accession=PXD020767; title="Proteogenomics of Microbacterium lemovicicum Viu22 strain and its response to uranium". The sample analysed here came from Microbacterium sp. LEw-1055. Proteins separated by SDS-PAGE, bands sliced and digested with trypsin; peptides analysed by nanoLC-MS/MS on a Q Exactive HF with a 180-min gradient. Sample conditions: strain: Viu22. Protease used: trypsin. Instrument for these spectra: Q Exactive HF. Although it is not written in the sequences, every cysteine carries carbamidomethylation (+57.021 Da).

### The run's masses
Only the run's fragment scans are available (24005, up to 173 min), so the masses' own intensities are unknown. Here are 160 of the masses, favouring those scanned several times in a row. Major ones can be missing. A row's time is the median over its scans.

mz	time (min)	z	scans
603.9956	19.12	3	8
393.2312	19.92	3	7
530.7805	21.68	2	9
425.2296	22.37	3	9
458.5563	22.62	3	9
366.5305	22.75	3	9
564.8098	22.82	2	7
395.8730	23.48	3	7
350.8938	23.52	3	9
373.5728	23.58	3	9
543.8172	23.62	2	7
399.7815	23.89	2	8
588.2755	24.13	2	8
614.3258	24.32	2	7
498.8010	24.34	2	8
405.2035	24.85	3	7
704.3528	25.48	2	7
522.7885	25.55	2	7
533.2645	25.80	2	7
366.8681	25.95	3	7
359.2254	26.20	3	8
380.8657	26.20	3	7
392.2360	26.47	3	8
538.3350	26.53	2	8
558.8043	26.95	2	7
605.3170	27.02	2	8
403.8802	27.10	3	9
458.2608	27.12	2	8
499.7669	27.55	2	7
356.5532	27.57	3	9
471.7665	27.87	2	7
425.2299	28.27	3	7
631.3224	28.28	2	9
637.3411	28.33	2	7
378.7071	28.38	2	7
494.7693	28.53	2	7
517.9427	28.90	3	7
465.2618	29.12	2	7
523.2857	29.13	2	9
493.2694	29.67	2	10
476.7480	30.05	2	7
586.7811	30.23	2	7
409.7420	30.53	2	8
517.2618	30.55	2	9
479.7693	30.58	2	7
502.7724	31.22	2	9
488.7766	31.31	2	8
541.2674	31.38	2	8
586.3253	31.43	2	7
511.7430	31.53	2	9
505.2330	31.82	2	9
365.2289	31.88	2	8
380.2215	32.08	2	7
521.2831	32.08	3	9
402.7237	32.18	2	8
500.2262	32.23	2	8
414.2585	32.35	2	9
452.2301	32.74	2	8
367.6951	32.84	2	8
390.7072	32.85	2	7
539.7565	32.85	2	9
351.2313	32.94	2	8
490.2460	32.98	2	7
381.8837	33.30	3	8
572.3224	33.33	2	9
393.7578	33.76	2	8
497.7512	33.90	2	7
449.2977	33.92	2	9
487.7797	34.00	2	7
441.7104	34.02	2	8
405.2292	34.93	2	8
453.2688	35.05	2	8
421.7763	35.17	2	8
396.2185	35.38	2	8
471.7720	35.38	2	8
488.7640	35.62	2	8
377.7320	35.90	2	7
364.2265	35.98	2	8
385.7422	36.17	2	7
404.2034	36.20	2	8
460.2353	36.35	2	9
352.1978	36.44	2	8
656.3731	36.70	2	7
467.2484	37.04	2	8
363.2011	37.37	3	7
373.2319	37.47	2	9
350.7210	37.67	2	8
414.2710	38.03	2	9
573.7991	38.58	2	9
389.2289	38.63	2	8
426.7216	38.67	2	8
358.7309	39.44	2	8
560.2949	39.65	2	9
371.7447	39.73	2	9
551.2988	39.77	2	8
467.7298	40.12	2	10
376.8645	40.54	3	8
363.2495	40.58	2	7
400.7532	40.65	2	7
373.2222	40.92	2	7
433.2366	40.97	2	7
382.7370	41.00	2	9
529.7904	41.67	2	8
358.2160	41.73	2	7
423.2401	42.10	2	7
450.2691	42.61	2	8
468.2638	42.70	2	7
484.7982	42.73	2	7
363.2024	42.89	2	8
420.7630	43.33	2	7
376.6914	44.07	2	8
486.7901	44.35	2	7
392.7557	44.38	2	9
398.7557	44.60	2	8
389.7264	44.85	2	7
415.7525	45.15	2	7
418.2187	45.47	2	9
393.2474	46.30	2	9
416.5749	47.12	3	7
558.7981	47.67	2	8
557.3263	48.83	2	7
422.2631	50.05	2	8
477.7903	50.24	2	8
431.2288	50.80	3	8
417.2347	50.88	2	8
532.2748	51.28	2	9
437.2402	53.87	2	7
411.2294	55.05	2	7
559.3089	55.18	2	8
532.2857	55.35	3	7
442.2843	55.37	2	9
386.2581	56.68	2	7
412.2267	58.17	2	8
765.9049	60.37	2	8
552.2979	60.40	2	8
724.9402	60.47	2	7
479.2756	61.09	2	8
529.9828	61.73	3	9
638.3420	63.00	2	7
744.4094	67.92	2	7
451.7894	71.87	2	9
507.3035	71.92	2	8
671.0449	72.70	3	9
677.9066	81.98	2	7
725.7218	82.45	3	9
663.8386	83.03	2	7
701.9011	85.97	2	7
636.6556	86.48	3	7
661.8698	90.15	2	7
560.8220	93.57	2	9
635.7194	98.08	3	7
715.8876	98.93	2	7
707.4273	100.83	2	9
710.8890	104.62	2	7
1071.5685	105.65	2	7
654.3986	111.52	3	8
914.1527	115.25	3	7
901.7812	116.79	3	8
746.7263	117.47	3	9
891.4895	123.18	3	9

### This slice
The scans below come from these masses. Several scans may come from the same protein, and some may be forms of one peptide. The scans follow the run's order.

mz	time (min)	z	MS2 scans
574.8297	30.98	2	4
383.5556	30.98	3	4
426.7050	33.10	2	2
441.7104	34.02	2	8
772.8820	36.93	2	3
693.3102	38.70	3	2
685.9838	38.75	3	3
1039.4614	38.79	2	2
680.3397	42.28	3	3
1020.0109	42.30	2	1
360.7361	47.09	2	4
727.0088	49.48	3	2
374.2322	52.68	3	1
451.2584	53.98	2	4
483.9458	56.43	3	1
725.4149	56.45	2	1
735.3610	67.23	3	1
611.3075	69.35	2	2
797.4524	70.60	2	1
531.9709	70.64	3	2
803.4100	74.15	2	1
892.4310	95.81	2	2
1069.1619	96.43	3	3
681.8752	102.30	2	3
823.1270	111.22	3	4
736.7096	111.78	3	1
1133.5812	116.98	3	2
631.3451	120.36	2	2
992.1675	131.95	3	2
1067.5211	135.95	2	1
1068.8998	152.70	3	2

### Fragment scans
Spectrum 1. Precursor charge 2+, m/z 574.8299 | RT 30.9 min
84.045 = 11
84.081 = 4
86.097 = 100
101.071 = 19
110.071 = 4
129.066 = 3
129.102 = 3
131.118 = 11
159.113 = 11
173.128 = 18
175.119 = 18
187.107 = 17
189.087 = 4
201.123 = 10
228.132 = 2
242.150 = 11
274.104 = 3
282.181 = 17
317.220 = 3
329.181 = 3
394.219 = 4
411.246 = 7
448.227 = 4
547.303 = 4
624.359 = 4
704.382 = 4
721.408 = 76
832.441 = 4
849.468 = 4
Match: VSIQPGGVHVR
Assignment confidence: very high
Fragment assignments: 86.10 [L/I immonium] | 721.41 [y7] | 101.07 [Q immonium] | 175.12 [y1] | 173.13 [SI-28 internal] | 282.18 [b3-18] | 187.11 [b2] | 84.05 [Q-17 immonium] | 242.15 [IQ internal] | 159.11 [a2] | 201.12 [SI internal] | 411.25 [y3] | 704.38 [y7-17] | 448.23 [PGGVH internal] | 832.44 [y8-17] | 849.47 [y8] | 110.07 [H immonium] | 394.22 [y3-17] | 624.36 [y6] | 329.18 [SIQ internal]

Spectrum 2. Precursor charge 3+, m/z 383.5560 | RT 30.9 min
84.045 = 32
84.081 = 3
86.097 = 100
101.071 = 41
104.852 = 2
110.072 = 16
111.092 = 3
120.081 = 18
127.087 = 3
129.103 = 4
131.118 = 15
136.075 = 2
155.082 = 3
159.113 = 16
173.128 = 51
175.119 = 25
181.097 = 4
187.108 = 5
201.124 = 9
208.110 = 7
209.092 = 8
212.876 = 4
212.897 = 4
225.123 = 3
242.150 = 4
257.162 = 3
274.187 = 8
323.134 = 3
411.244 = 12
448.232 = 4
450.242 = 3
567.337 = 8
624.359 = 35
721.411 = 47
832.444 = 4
The same neutral mass as scan 1, in a different charge state and at about the same time. Recurring here: that scan's b2, y1, y3, y6 and y7.
Match: VSIQPGGVHVR
Assignment confidence: very high
Fragment assignments: 86.10 [L/I immonium] | 173.13 [SI-28 internal] | 721.41 [y7] | 101.07 [Q immonium] | 624.36 [y6] | 84.05 [Q-17 immonium] | 175.12 [y1] | 159.11 [a2] | 110.07 [H immonium] | 411.24 [y3] | 201.12 [SI internal] | 274.19 [y2] | 567.34 [y5] | 187.11 [b2] | 242.15 [IQ internal] | 448.23 [PGGVH internal] | 832.44 [y8-17] | 127.09 [PG-28 internal] | 257.16 [y2-17] | 155.08 [PG internal]

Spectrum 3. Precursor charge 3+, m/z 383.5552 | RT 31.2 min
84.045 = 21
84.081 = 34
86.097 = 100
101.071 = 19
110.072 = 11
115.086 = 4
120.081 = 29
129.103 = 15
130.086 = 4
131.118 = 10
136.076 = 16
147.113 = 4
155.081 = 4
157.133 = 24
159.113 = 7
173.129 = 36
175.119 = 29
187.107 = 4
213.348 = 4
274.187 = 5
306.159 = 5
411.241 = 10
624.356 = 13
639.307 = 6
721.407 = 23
The same neutral mass as scan 1, at another charge and at about the same time. Shared peaks include scan 1's b2, y1, y3, y6 and y7.
Match: VSIQPGGVHVR
Assignment confidence: very high
Fragment assignments: 86.10 [L/I immonium] | 175.12 [y1] | 721.41 [y7] | 84.05 [Q-17 immonium] | 101.07 [Q immonium] | 624.36 [y6] | 110.07 [H immonium] | 411.24 [y3] | 159.11 [a2] | 274.19 [y2] | 187.11 [b2] | 155.08 [PG internal]

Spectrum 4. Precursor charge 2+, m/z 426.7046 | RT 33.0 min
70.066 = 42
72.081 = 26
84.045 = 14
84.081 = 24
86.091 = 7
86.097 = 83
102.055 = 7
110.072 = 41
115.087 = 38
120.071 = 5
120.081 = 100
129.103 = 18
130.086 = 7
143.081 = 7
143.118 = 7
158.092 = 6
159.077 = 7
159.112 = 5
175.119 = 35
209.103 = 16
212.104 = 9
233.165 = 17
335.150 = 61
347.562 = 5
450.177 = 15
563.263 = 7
Match: AAFIDCR
Assignment confidence: very high
Fragment assignments: 120.08 [F immonium] | 86.10 [L/I immonium] | 335.15 [y2] | 115.09 [a2] | 175.12 [y1] | 450.18 [y3] | 143.08 [b2] | 563.26 [y4] | 158.09 [y1-17]

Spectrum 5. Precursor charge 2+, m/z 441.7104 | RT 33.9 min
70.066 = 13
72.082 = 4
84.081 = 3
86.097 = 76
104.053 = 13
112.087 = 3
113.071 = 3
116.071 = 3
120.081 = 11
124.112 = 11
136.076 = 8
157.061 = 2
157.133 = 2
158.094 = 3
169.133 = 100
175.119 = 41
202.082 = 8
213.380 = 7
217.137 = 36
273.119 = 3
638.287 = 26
Match: unknown

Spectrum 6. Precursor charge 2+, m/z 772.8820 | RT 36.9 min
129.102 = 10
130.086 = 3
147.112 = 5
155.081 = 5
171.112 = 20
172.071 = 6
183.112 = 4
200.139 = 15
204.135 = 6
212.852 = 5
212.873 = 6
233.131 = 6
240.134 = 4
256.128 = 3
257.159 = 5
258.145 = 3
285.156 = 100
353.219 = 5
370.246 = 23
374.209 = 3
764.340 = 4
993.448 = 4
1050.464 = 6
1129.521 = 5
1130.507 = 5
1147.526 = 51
Match: LGNLPGTGATNSEEGK
Assignment confidence: very high
Fragment assignments: 285.16 [b3] | 1147.53 [y12] | 171.11 [b2] | 129.10 [y1-18] | 172.07 [GN internal] | 204.14 [y2] | 1050.46 [y11] | 147.11 [y1] | 155.08 [PG internal] | 257.16 [a3] | 993.45 [y10] | 764.34 [y7] | 256.13 [PGT internal] | 130.09 [y1-17]

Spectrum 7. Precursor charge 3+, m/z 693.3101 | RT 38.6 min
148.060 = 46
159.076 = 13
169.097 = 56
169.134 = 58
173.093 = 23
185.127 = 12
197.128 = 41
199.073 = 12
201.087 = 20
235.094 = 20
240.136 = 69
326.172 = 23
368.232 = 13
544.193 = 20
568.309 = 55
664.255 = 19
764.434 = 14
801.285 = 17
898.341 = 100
Match: AEKPAAPVESAEPAADATDSE and a sodium ion in place of a proton (+21.982 Da), position not fixed by the fragments
Assignment confidence: low
Fragment assignments: 898.34 [y9] | 240.14 [b5-18^2] | 169.13 [PV-28 internal] | 169.10 [PA internal] | 568.31 [b6] | 148.06 [y1] | 197.13 [PV internal] | 326.17 [PVE internal] | 173.09 [a2] | 235.09 [y2] | 201.09 [b2] | 544.19 [y5] | 801.29 [y8] | 764.43 [b8] | 368.23 [KPAA internal] | 159.08 [SA internal]

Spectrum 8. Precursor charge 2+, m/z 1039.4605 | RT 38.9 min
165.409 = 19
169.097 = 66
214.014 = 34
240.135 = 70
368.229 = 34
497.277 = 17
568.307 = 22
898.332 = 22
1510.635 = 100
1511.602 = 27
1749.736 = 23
Match: AEKPAAPVESAEPAADATDSE with a sodium ion in place of a proton (+21.982 Da); the site is not settled
Assignment confidence: low
Fragment assignments: 1510.64 [y15] | 240.14 [PAA internal] | 169.10 [PA internal] | 368.23 [KPAA internal] | 1749.74 [y18] | 568.31 [b6] | 898.33 [y9] | 497.28 [b5]

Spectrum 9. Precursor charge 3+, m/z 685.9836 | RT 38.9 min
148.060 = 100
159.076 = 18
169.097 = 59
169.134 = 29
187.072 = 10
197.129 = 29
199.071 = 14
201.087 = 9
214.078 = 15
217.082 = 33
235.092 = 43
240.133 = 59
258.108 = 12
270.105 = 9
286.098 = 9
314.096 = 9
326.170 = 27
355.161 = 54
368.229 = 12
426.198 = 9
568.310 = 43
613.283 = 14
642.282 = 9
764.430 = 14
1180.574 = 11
Match: AEKPAAPVESAEPAADATDSE
Assignment confidence: high
Fragment assignments: 148.06 [y1] | 169.10 [PA internal] | 240.13 [b5-18^2] | 355.16 [PAAD internal] | 235.09 [y2] | 568.31 [b6] | 217.08 [y2-18] | 169.13 [PV-28 internal] | 197.13 [PV internal] | 326.17 [PVE internal] | 159.08 [SA internal] | 613.28 [PVESAE internal] | 764.43 [b8] | 368.23 [KPAA internal] | 258.11 [AAD internal] | 1180.57 [b12] | 187.07 [AD internal] | 201.09 [b2] | 426.20 [PAADA internal]

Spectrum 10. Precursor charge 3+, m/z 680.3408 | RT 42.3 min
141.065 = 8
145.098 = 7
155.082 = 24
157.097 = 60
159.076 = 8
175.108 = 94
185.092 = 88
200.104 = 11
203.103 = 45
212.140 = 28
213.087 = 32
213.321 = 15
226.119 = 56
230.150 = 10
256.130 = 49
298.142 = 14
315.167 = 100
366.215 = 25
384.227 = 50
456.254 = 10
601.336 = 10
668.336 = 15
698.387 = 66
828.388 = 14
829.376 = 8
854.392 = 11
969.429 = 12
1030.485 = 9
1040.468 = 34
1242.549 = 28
Match: TTADADARIDPDVPGTKPQA
Assignment confidence: high
Fragment assignments: 315.17 [y3] | 175.11 [a2] | 185.09 [b2-18] | 698.39 [y7] | 226.12 [PQ internal] | 384.23 [PGTK internal] | 256.13 [b3-18] | 203.10 [b2] | 213.09 [DP internal] | 212.14 [TK-18 internal] | 155.08 [PG internal] | 298.14 [y3-17] | 200.10 [y2-18] | 601.34 [y6] | 230.15 [TK internal] | 1030.49 [b10] | 141.07 [GT-18 internal] | 159.08 [GT internal]

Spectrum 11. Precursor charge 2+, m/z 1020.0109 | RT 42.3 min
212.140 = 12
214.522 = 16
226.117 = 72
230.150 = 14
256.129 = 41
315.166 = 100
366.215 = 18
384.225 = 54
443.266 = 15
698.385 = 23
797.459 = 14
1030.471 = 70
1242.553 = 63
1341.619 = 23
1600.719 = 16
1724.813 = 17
Same neutral mass as scan 10, at another charge and at about the same time. The peaks in common include scan 10's b10, y3 and y7.
Match: TTADADARIDPDVPGTKPQA
Assignment confidence: high
Fragment assignments: 315.17 [y3] | 226.12 [PQ internal] | 1030.47 [b10] | 1242.55 [b12] | 384.23 [PGTK internal] | 256.13 [b3-18] | 1341.62 [b13] | 698.39 [y7] | 1724.81 [b17] | 443.27 [y4] | 230.15 [TK internal] | 797.46 [y8] | 212.14 [TK-18 internal]

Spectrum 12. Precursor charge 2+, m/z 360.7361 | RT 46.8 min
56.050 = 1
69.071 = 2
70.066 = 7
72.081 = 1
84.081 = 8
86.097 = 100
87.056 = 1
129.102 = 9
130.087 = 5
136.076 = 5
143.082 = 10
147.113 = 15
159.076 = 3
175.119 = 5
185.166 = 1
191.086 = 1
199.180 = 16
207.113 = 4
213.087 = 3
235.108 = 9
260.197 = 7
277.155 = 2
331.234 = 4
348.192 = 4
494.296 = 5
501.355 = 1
Match: no confident match

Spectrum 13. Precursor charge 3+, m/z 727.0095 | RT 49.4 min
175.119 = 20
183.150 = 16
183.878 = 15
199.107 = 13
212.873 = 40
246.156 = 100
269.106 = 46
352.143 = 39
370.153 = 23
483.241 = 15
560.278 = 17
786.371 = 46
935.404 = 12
Match: MHTIPGNDSPLETPEGAADAR
Assignment confidence: high
Fragment assignments: 246.16 [y2] | 786.37 [y8] | 269.11 [b2] | 352.14 [b3-18] | 370.15 [b3] | 175.12 [y1] | 560.28 [y6] | 483.24 [b4] | 199.11 [TP internal] | 935.40 [b9-18]

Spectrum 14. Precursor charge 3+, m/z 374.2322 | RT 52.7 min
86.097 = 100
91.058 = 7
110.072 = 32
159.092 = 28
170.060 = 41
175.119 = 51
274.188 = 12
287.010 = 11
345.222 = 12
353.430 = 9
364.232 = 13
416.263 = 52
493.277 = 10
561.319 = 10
Match: LLHEVIAAVR
Assignment confidence: very high
Fragment assignments: 86.10 [L/I immonium] | 416.26 [y4] | 175.12 [y1] | 110.07 [H immonium] | 364.23 [b3] | 345.22 [y3] | 274.19 [y2] | 493.28 [b4]

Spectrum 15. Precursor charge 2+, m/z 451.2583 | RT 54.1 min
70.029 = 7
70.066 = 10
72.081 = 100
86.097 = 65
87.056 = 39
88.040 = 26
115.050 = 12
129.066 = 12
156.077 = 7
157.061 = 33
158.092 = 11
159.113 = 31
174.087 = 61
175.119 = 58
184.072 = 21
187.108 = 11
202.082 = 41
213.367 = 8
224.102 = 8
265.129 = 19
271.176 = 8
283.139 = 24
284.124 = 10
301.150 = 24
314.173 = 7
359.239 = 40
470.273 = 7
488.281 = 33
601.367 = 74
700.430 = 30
Match: NSVLEALR
Assignment confidence: very high
Fragment assignments: 72.08 [V immonium] | 601.37 [y5] | 86.10 [L/I immonium] | 174.09 [a2] | 175.12 [y1] | 202.08 [b2] | 359.24 [y3] | 87.06 [a1] | 488.28 [y4] | 159.11 [SV-28 internal] | 700.43 [y6] | 283.14 [b3-18] | 301.15 [b3] | 184.07 [b2-18] | 187.11 [SV internal] | 158.09 [y1-17] | 284.12 [b3-17] | 271.18 [y2-17] | 314.17 [LEA internal] | 470.27 [y4-18]

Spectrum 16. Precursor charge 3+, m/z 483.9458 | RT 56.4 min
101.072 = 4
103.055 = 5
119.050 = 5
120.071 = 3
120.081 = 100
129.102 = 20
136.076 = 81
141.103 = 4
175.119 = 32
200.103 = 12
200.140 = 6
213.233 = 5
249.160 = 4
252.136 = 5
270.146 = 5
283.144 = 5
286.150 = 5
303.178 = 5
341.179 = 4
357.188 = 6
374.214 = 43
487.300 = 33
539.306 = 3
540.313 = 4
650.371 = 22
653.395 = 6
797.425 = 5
Match: AKIPATAFYIAQR
Assignment confidence: very high
Fragment assignments: 120.08 [F immonium] | 136.08 [Y immonium] | 374.21 [y3] | 487.30 [y4] | 175.12 [y1] | 650.37 [y5] | 200.10 [AQ internal] | 200.14 [b2] | 653.40 [b7] | 357.19 [y3-17] | 303.18 [y2] | 286.15 [y2-17] | 797.43 [y6] | 270.15 [PAT internal] | 252.14 [PAT-18 internal] | 101.07 [Q immonium]

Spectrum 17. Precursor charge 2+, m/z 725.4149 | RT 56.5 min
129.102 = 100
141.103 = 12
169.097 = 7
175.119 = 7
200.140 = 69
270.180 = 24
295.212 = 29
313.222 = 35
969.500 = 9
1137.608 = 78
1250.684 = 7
Match: AKIPATAFYIAQR
Assignment confidence: high
Fragment assignments: 1137.61 [y10] | 200.14 [b2] | 313.22 [b3] | 295.21 [b3-18] | 141.10 [PA-28 internal] | 969.50 [y8] | 169.10 [PA internal] | 175.12 [y1] | 1250.68 [y11]

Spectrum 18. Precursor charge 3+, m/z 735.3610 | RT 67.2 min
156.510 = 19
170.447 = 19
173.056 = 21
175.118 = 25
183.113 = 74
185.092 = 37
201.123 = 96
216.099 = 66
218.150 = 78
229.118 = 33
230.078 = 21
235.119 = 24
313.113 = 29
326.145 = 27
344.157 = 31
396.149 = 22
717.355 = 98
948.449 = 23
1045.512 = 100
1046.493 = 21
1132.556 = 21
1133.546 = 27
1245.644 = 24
Match: LDGGTTAAGSQISPHFDSMLAK
Assignment confidence: high
Fragment assignments: 1045.51 [y9] | 201.12 [a2] | 218.15 [y2] | 216.10 [SQ internal] | 185.09 [SP internal] | 229.12 [b2] | 344.16 [AGSQ internal] | 235.12 [PH internal] | 1245.64 [y11] | 948.45 [y8] | 230.08 [DGG internal] | 1132.56 [y10] | 173.06 [DG internal]

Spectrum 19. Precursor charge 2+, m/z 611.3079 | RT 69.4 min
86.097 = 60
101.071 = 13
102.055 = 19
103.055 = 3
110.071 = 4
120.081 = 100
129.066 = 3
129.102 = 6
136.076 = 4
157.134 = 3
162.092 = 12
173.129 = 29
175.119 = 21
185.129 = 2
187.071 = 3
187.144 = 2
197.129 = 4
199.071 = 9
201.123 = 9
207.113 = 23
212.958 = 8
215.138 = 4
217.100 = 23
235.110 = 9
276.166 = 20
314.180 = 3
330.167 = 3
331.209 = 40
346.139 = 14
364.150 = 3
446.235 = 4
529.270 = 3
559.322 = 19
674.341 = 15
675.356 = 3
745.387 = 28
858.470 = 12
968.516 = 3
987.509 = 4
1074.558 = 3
Match: FSELADLDGVR
Assignment confidence: very high
Fragment assignments: 120.08 [F immonium] | 86.10 [L/I immonium] | 331.21 [y3] | 745.39 [y7] | 207.11 [a2] | 217.10 [b2-18] | 175.12 [y1] | 559.32 [y5] | 102.06 [E immonium] | 674.34 [y6] | 346.14 [b3-18] | 858.47 [y8] | 235.11 [b2] | 446.24 [y4] | 987.51 [y9] | 187.07 [AD internal] | 1074.56 [y10] | 364.15 [b3] | 529.27 [y10-17^2] | 314.18 [y3-17] | 157.13 [LA-28 internal] | 330.17 [SEL internal] | 185.13 [LA internal]

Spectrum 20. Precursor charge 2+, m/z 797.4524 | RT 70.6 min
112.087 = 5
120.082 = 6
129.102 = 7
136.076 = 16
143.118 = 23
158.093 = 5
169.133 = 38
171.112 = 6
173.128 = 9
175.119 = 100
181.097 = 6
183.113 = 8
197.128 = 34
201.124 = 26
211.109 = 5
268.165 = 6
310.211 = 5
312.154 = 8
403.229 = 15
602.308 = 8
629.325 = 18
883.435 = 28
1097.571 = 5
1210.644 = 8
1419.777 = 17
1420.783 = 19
Match: GIPVLEVTRPELDR
Assignment confidence: high
Fragment assignments: 175.12 [y1] | 169.13 [PV-28 internal] | 197.13 [PV internal] | 201.12 [VT internal] | 143.12 [a2] | 1420.78 [b13 iso1] | 629.33 [y5] | 1419.78 [b13] | 403.23 [y3] | 173.13 [VT-28 internal] | 1210.64 [y10-17] | 183.11 [VT-18 internal] | 171.11 [b2] | 268.17 [b3] | 158.09 [y1-17] | 310.21 [IPV internal] | 112.09 [R-17 immonium]

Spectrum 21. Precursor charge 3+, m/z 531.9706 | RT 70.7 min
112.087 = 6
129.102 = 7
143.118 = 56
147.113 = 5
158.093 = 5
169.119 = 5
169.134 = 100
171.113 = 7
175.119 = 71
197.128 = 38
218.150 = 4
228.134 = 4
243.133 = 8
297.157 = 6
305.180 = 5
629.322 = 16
The same neutral mass as scan 20, in a different charge state and at about the same time. Shared peaks include scan 20's b2, y1 and y5.
Match: GIPVLEVTRPELDR
Assignment confidence: low
Fragment assignments: 169.13 [PV-28 internal] | 175.12 [y1] | 143.12 [a2] | 197.13 [PV internal] | 629.32 [y5] | 243.13 [LE internal] | 171.11 [b2] | 112.09 [R-17 immonium] | 158.09 [y1-17]

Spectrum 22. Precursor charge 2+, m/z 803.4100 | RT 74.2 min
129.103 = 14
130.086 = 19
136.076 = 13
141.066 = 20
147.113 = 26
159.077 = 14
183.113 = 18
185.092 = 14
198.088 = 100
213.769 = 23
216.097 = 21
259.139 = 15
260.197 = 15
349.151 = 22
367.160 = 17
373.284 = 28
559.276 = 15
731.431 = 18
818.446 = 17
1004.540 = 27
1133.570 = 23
Match: GTGASVEWSGDSVLIK
Assignment confidence: very high
Fragment assignments: 198.09 [b3-18] | 373.28 [y3] | 1004.54 [y9] | 147.11 [y1] | 1133.57 [y10] | 216.10 [b3] | 141.07 [b2-18] | 130.09 [y1-17] | 731.43 [y7] | 260.20 [y2] | 159.08 [b2] | 129.10 [y1-18]

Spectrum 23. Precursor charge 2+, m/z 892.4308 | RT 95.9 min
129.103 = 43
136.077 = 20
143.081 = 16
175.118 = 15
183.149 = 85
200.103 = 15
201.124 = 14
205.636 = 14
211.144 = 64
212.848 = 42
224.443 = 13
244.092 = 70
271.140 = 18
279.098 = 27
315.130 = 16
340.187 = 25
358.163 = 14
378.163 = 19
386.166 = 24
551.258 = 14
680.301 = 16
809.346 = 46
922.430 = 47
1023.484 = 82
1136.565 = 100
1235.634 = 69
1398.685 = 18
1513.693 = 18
Match: AAQDYVLTLEEMSGTR
Assignment confidence: very high
Fragment assignments: 1136.57 [y10] | 1023.48 [y9] | 244.09 [QD internal] | 1235.63 [y11] | 922.43 [y8] | 809.35 [y7] | 279.10 [DY internal] | 386.17 [b4] | 136.08 [Y immonium] | 378.16 [DYV internal] | 271.14 [b3] | 1513.69 [y13] | 1398.69 [y12] | 143.08 [b2] | 680.30 [y6] | 315.13 [AQD internal] | 200.10 [AQ internal] | 175.12 [y1] | 551.26 [y5]

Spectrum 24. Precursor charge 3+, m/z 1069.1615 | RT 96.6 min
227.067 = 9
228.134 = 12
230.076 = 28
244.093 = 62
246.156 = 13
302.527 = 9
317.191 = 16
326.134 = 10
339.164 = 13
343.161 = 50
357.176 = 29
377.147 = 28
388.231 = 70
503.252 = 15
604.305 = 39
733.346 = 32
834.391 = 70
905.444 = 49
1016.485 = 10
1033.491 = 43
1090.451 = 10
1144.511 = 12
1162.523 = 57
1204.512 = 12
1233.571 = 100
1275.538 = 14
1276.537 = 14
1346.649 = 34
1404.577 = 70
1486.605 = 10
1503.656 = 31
Match: DNFLANHYDNAEVQDLIAEQATETDAAAR
Assignment confidence: very high
Fragment assignments: 1233.57 [y12] | 834.39 [y8] | 388.23 [y4] | 1404.58 [b12] | 244.09 [QD internal] | 1162.52 [y11] | 343.16 [VQD internal] | 905.44 [y9] | 1033.49 [y10] | 604.31 [y6] | 1346.65 [y13] | 733.35 [y7] | 1503.66 [b13] | 357.18 [EVQ internal] | 377.15 [b3] | 230.08 [b2] | 317.19 [y3] | 503.25 [y5] | 1275.54 [b11] | 1276.54 [b11 iso1] | 246.16 [y2] | 339.16 [EVQ-18 internal] | 228.13 [VQ internal] | 1204.51 [b10] | 1144.51 [y11-18] | 1486.61 [b13-17] | 1090.45 [b9]

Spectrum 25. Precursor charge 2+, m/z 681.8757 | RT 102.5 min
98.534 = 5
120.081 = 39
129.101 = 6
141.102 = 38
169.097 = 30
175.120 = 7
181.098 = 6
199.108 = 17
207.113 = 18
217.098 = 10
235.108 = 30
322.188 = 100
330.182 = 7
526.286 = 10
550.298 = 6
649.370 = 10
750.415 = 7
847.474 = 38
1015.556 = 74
Match: FSIPAPTVLDFR
Assignment confidence: very high
Fragment assignments: 322.19 [y2] | 1015.56 [y9] | 120.08 [F immonium] | 847.47 [y7] | 141.10 [PA-28 internal] | 235.11 [b2] | 169.10 [PA internal] | 207.11 [a2] | 199.11 [PT internal] | 649.37 [y5] | 526.29 [PTVLD internal] | 217.10 [b2-18] | 330.18 [b3-18] | 750.42 [y6] | 175.12 [y1] | 550.30 [y4] | 181.10 [PT-18 internal]

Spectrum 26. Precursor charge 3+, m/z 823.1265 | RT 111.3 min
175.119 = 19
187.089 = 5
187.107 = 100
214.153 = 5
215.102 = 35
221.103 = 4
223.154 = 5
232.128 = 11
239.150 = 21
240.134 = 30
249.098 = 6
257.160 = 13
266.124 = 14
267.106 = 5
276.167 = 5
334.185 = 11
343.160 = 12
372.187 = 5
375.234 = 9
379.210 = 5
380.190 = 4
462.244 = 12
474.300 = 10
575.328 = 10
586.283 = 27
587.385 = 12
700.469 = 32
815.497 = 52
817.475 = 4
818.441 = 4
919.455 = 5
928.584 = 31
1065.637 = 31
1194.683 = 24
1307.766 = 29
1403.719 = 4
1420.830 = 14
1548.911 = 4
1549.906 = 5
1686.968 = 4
Match: DVQKDPVHQIIEHIDLLVVTR
Assignment confidence: very high
Fragment assignments: 187.11 [a2] | 815.50 [y7] | 215.10 [b2] | 700.47 [y6] | 1065.64 [y9] | 928.58 [y8] | 1307.77 [y11] | 586.28 [b5] | 1194.68 [y10] | 175.12 [y1] | 266.12 [HQ internal] | 257.16 [QK internal] | 343.16 [b3] | 462.24 [PVHQ internal] | 587.39 [y5] | 334.19 [PVH internal] | 575.33 [PVHQI internal] | 474.30 [y4] | 375.23 [y3] | 249.10 [EH-18 internal] | 276.17 [y2] | 372.19 [QKD internal] | 379.21 [HQI internal] | 919.46 [b8] | 267.11 [EH internal] | 1549.91 [y13 iso1] | 1548.91 [y13] | 380.19 [IEH internal]

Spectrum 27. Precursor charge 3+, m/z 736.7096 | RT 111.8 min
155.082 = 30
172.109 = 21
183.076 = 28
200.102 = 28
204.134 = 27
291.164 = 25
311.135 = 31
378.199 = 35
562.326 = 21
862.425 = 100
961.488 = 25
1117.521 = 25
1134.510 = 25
Match: GISFDVREGETLAIVGESGSGK
Assignment confidence: low
Fragment assignments: 204.13 [y2] | 291.16 [y3] | 961.49 [b9]

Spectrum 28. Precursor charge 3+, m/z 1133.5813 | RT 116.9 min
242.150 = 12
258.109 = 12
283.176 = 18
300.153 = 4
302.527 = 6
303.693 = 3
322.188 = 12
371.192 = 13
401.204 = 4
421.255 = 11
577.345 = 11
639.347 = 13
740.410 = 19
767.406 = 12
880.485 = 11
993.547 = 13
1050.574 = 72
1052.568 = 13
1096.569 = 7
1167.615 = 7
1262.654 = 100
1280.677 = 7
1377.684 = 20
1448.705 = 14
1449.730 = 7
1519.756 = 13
Match: TQPGKGGEIQLTDALQELAADPDGPGVYGVVFR
Assignment confidence: high
Fragment assignments: 1262.65 [y12] | 1050.57 [y10] | 1377.68 [y13] | 740.41 [y6] | 283.18 [PGK internal] | 1448.71 [y14] | 1519.76 [y15] | 371.19 [EIQ internal] | 993.55 [y9] | 258.11 [QE internal] | 242.15 [IQ internal] | 322.19 [y2] | 577.35 [y5] | 421.26 [y3] | 300.15 [GEI internal] | 401.20 [LTDA internal]

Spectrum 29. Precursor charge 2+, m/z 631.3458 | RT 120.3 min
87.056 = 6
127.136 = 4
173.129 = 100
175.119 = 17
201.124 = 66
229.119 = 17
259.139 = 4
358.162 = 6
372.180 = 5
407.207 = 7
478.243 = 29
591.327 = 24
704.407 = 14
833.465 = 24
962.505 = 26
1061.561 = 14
Match: SLVEELLAMTR
Assignment confidence: very high
Fragment assignments: 173.13 [a2] | 201.12 [b2] | 478.24 [y4] | 962.51 [y8] | 833.47 [y7] | 591.33 [y5] | 175.12 [y1] | 229.12 [VE internal] | 704.41 [y6] | 1061.56 [y9] | 407.21 [y3] | 358.16 [VEE internal] | 259.14 [y2-17]

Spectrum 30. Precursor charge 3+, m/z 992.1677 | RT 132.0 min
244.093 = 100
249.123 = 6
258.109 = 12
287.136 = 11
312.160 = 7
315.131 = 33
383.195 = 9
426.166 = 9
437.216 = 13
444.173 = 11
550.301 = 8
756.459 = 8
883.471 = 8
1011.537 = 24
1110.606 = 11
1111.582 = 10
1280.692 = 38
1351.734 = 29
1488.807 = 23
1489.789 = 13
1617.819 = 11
Match: DAGAELSAVEAETLEHAGLVQYAVIFDR
Assignment confidence: high
Fragment assignments: 244.09 [b3] | 1280.69 [y11] | 315.13 [b4] | 1351.73 [y12] | 1011.54 [y8] | 1488.81 [y13] | 437.22 [y3] | 258.11 [GAE internal] | 444.17 [b5] | 1617.82 [y14] | 1110.61 [y9] | 287.14 [a4] | 426.17 [b5-18] | 550.30 [y4] | 883.47 [y7]

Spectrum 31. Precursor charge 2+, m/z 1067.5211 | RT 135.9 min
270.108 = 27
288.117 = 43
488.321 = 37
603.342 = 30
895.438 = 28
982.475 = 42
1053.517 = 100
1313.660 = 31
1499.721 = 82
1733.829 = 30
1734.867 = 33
Match: ADTLSFGEFLASYEDLVTR
Assignment confidence: very high
Fragment assignments: 1053.52 [y9] | 1499.72 [y13] | 288.12 [b3] | 982.48 [y8] | 488.32 [y4] | 1313.66 [y11] | 1733.83 [y15] | 603.34 [y5] | 895.44 [y7] | 270.11 [b3-18]

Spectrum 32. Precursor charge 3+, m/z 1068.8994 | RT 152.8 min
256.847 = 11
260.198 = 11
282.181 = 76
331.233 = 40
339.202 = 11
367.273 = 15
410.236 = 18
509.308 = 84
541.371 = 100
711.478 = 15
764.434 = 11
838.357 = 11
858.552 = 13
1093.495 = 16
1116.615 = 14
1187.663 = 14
Match: VGAPLAPGTPGPVDGADEVVAFAEEFGLPIAIK
Assignment confidence: high
Fragment assignments: 541.37 [y5] | 509.31 [b6] | 282.18 [APL internal] | 331.23 [y3] | 711.48 [y7] | 1187.66 [y11] | 1116.62 [y10] | 858.55 [y8] | 260.20 [y2] | 339.20 [GAPL internal] | 764.43 [b9]

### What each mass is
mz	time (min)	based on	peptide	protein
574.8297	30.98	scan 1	VSIQPGGVHVR	-
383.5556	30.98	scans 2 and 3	VSIQPGGVHVR	-
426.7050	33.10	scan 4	AAFIDCR	-
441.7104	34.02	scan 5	no label	-
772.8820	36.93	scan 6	LGNLPGTGATNSEEGK	-
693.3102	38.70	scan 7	AEKPAAPVESAEPAADATDSE with a sodium ion in place of a proton (+21.982 Da) (unlocalised) (only a guess)	-
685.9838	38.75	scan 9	AEKPAAPVESAEPAADATDSE	-
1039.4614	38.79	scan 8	AEKPAAPVESAEPAADATDSE and a sodium ion in place of a proton (+21.982 Da), position not fixed by the fragments (only a guess)	-
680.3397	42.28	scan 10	TTADADARIDPDVPGTKPQA	-
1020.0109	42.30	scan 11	TTADADARIDPDVPGTKPQA	-
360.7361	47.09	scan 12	no label	-
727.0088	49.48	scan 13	MHTIPGNDSPLETPEGAADAR	-
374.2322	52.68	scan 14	LLHEVIAAVR	-
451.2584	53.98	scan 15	NSVLEALR	RNA methyltransferase (A0A147EX59)
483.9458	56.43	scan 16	AKIPATAFYIAQR	RNA methyltransferase (A0A147EX59)
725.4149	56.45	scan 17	AKIPATAFYIAQR	RNA methyltransferase (A0A147EX59)
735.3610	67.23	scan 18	LDGGTTAAGSQISPHFDSMLAK	-
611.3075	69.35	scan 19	FSELADLDGVR	-
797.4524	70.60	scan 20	GIPVLEVTRPELDR	RNA methyltransferase (A0A147EX59)
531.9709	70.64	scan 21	GIPVLEVTRPELDR (uncertain)	RNA methyltransferase (A0A147EX59), if the peptide is right
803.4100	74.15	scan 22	GTGASVEWSGDSVLIK	-
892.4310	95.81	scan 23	AAQDYVLTLEEMSGTR	-
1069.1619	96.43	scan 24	DNFLANHYDNAEVQDLIAEQATETDAAAR	-
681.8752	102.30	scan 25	FSIPAPTVLDFR	-
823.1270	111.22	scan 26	DVQKDPVHQIIEHIDLLVVTR	-
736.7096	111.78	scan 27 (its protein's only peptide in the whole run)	GISFDVREGETLAIVGESGSGK (only a guess)	ABC transporter ATP-binding protein (A0ACD4BAC0), if the peptide is right (rests on one peptide)
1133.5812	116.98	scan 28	TQPGKGGEIQLTDALQELAADPDGPGVYGVVFR	-
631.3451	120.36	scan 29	SLVEELLAMTR	-
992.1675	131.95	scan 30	DAGAELSAVEAETLEHAGLVQYAVIFDR	-
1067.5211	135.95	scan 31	ADTLSFGEFLASYEDLVTR	-
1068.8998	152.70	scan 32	VGAPLAPGTPGPVDGADEVVAFAEEFGLPIAIK	-

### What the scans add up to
- Scans 15, 16, 17 and 20: 3 peptides of RNA methyltransferase (NS220_08590, A0A147EX59, Microbacterium testaceum). These scans cover residues 93-113 and 131-144 of its 332 residues. Scan 21 may belong here too.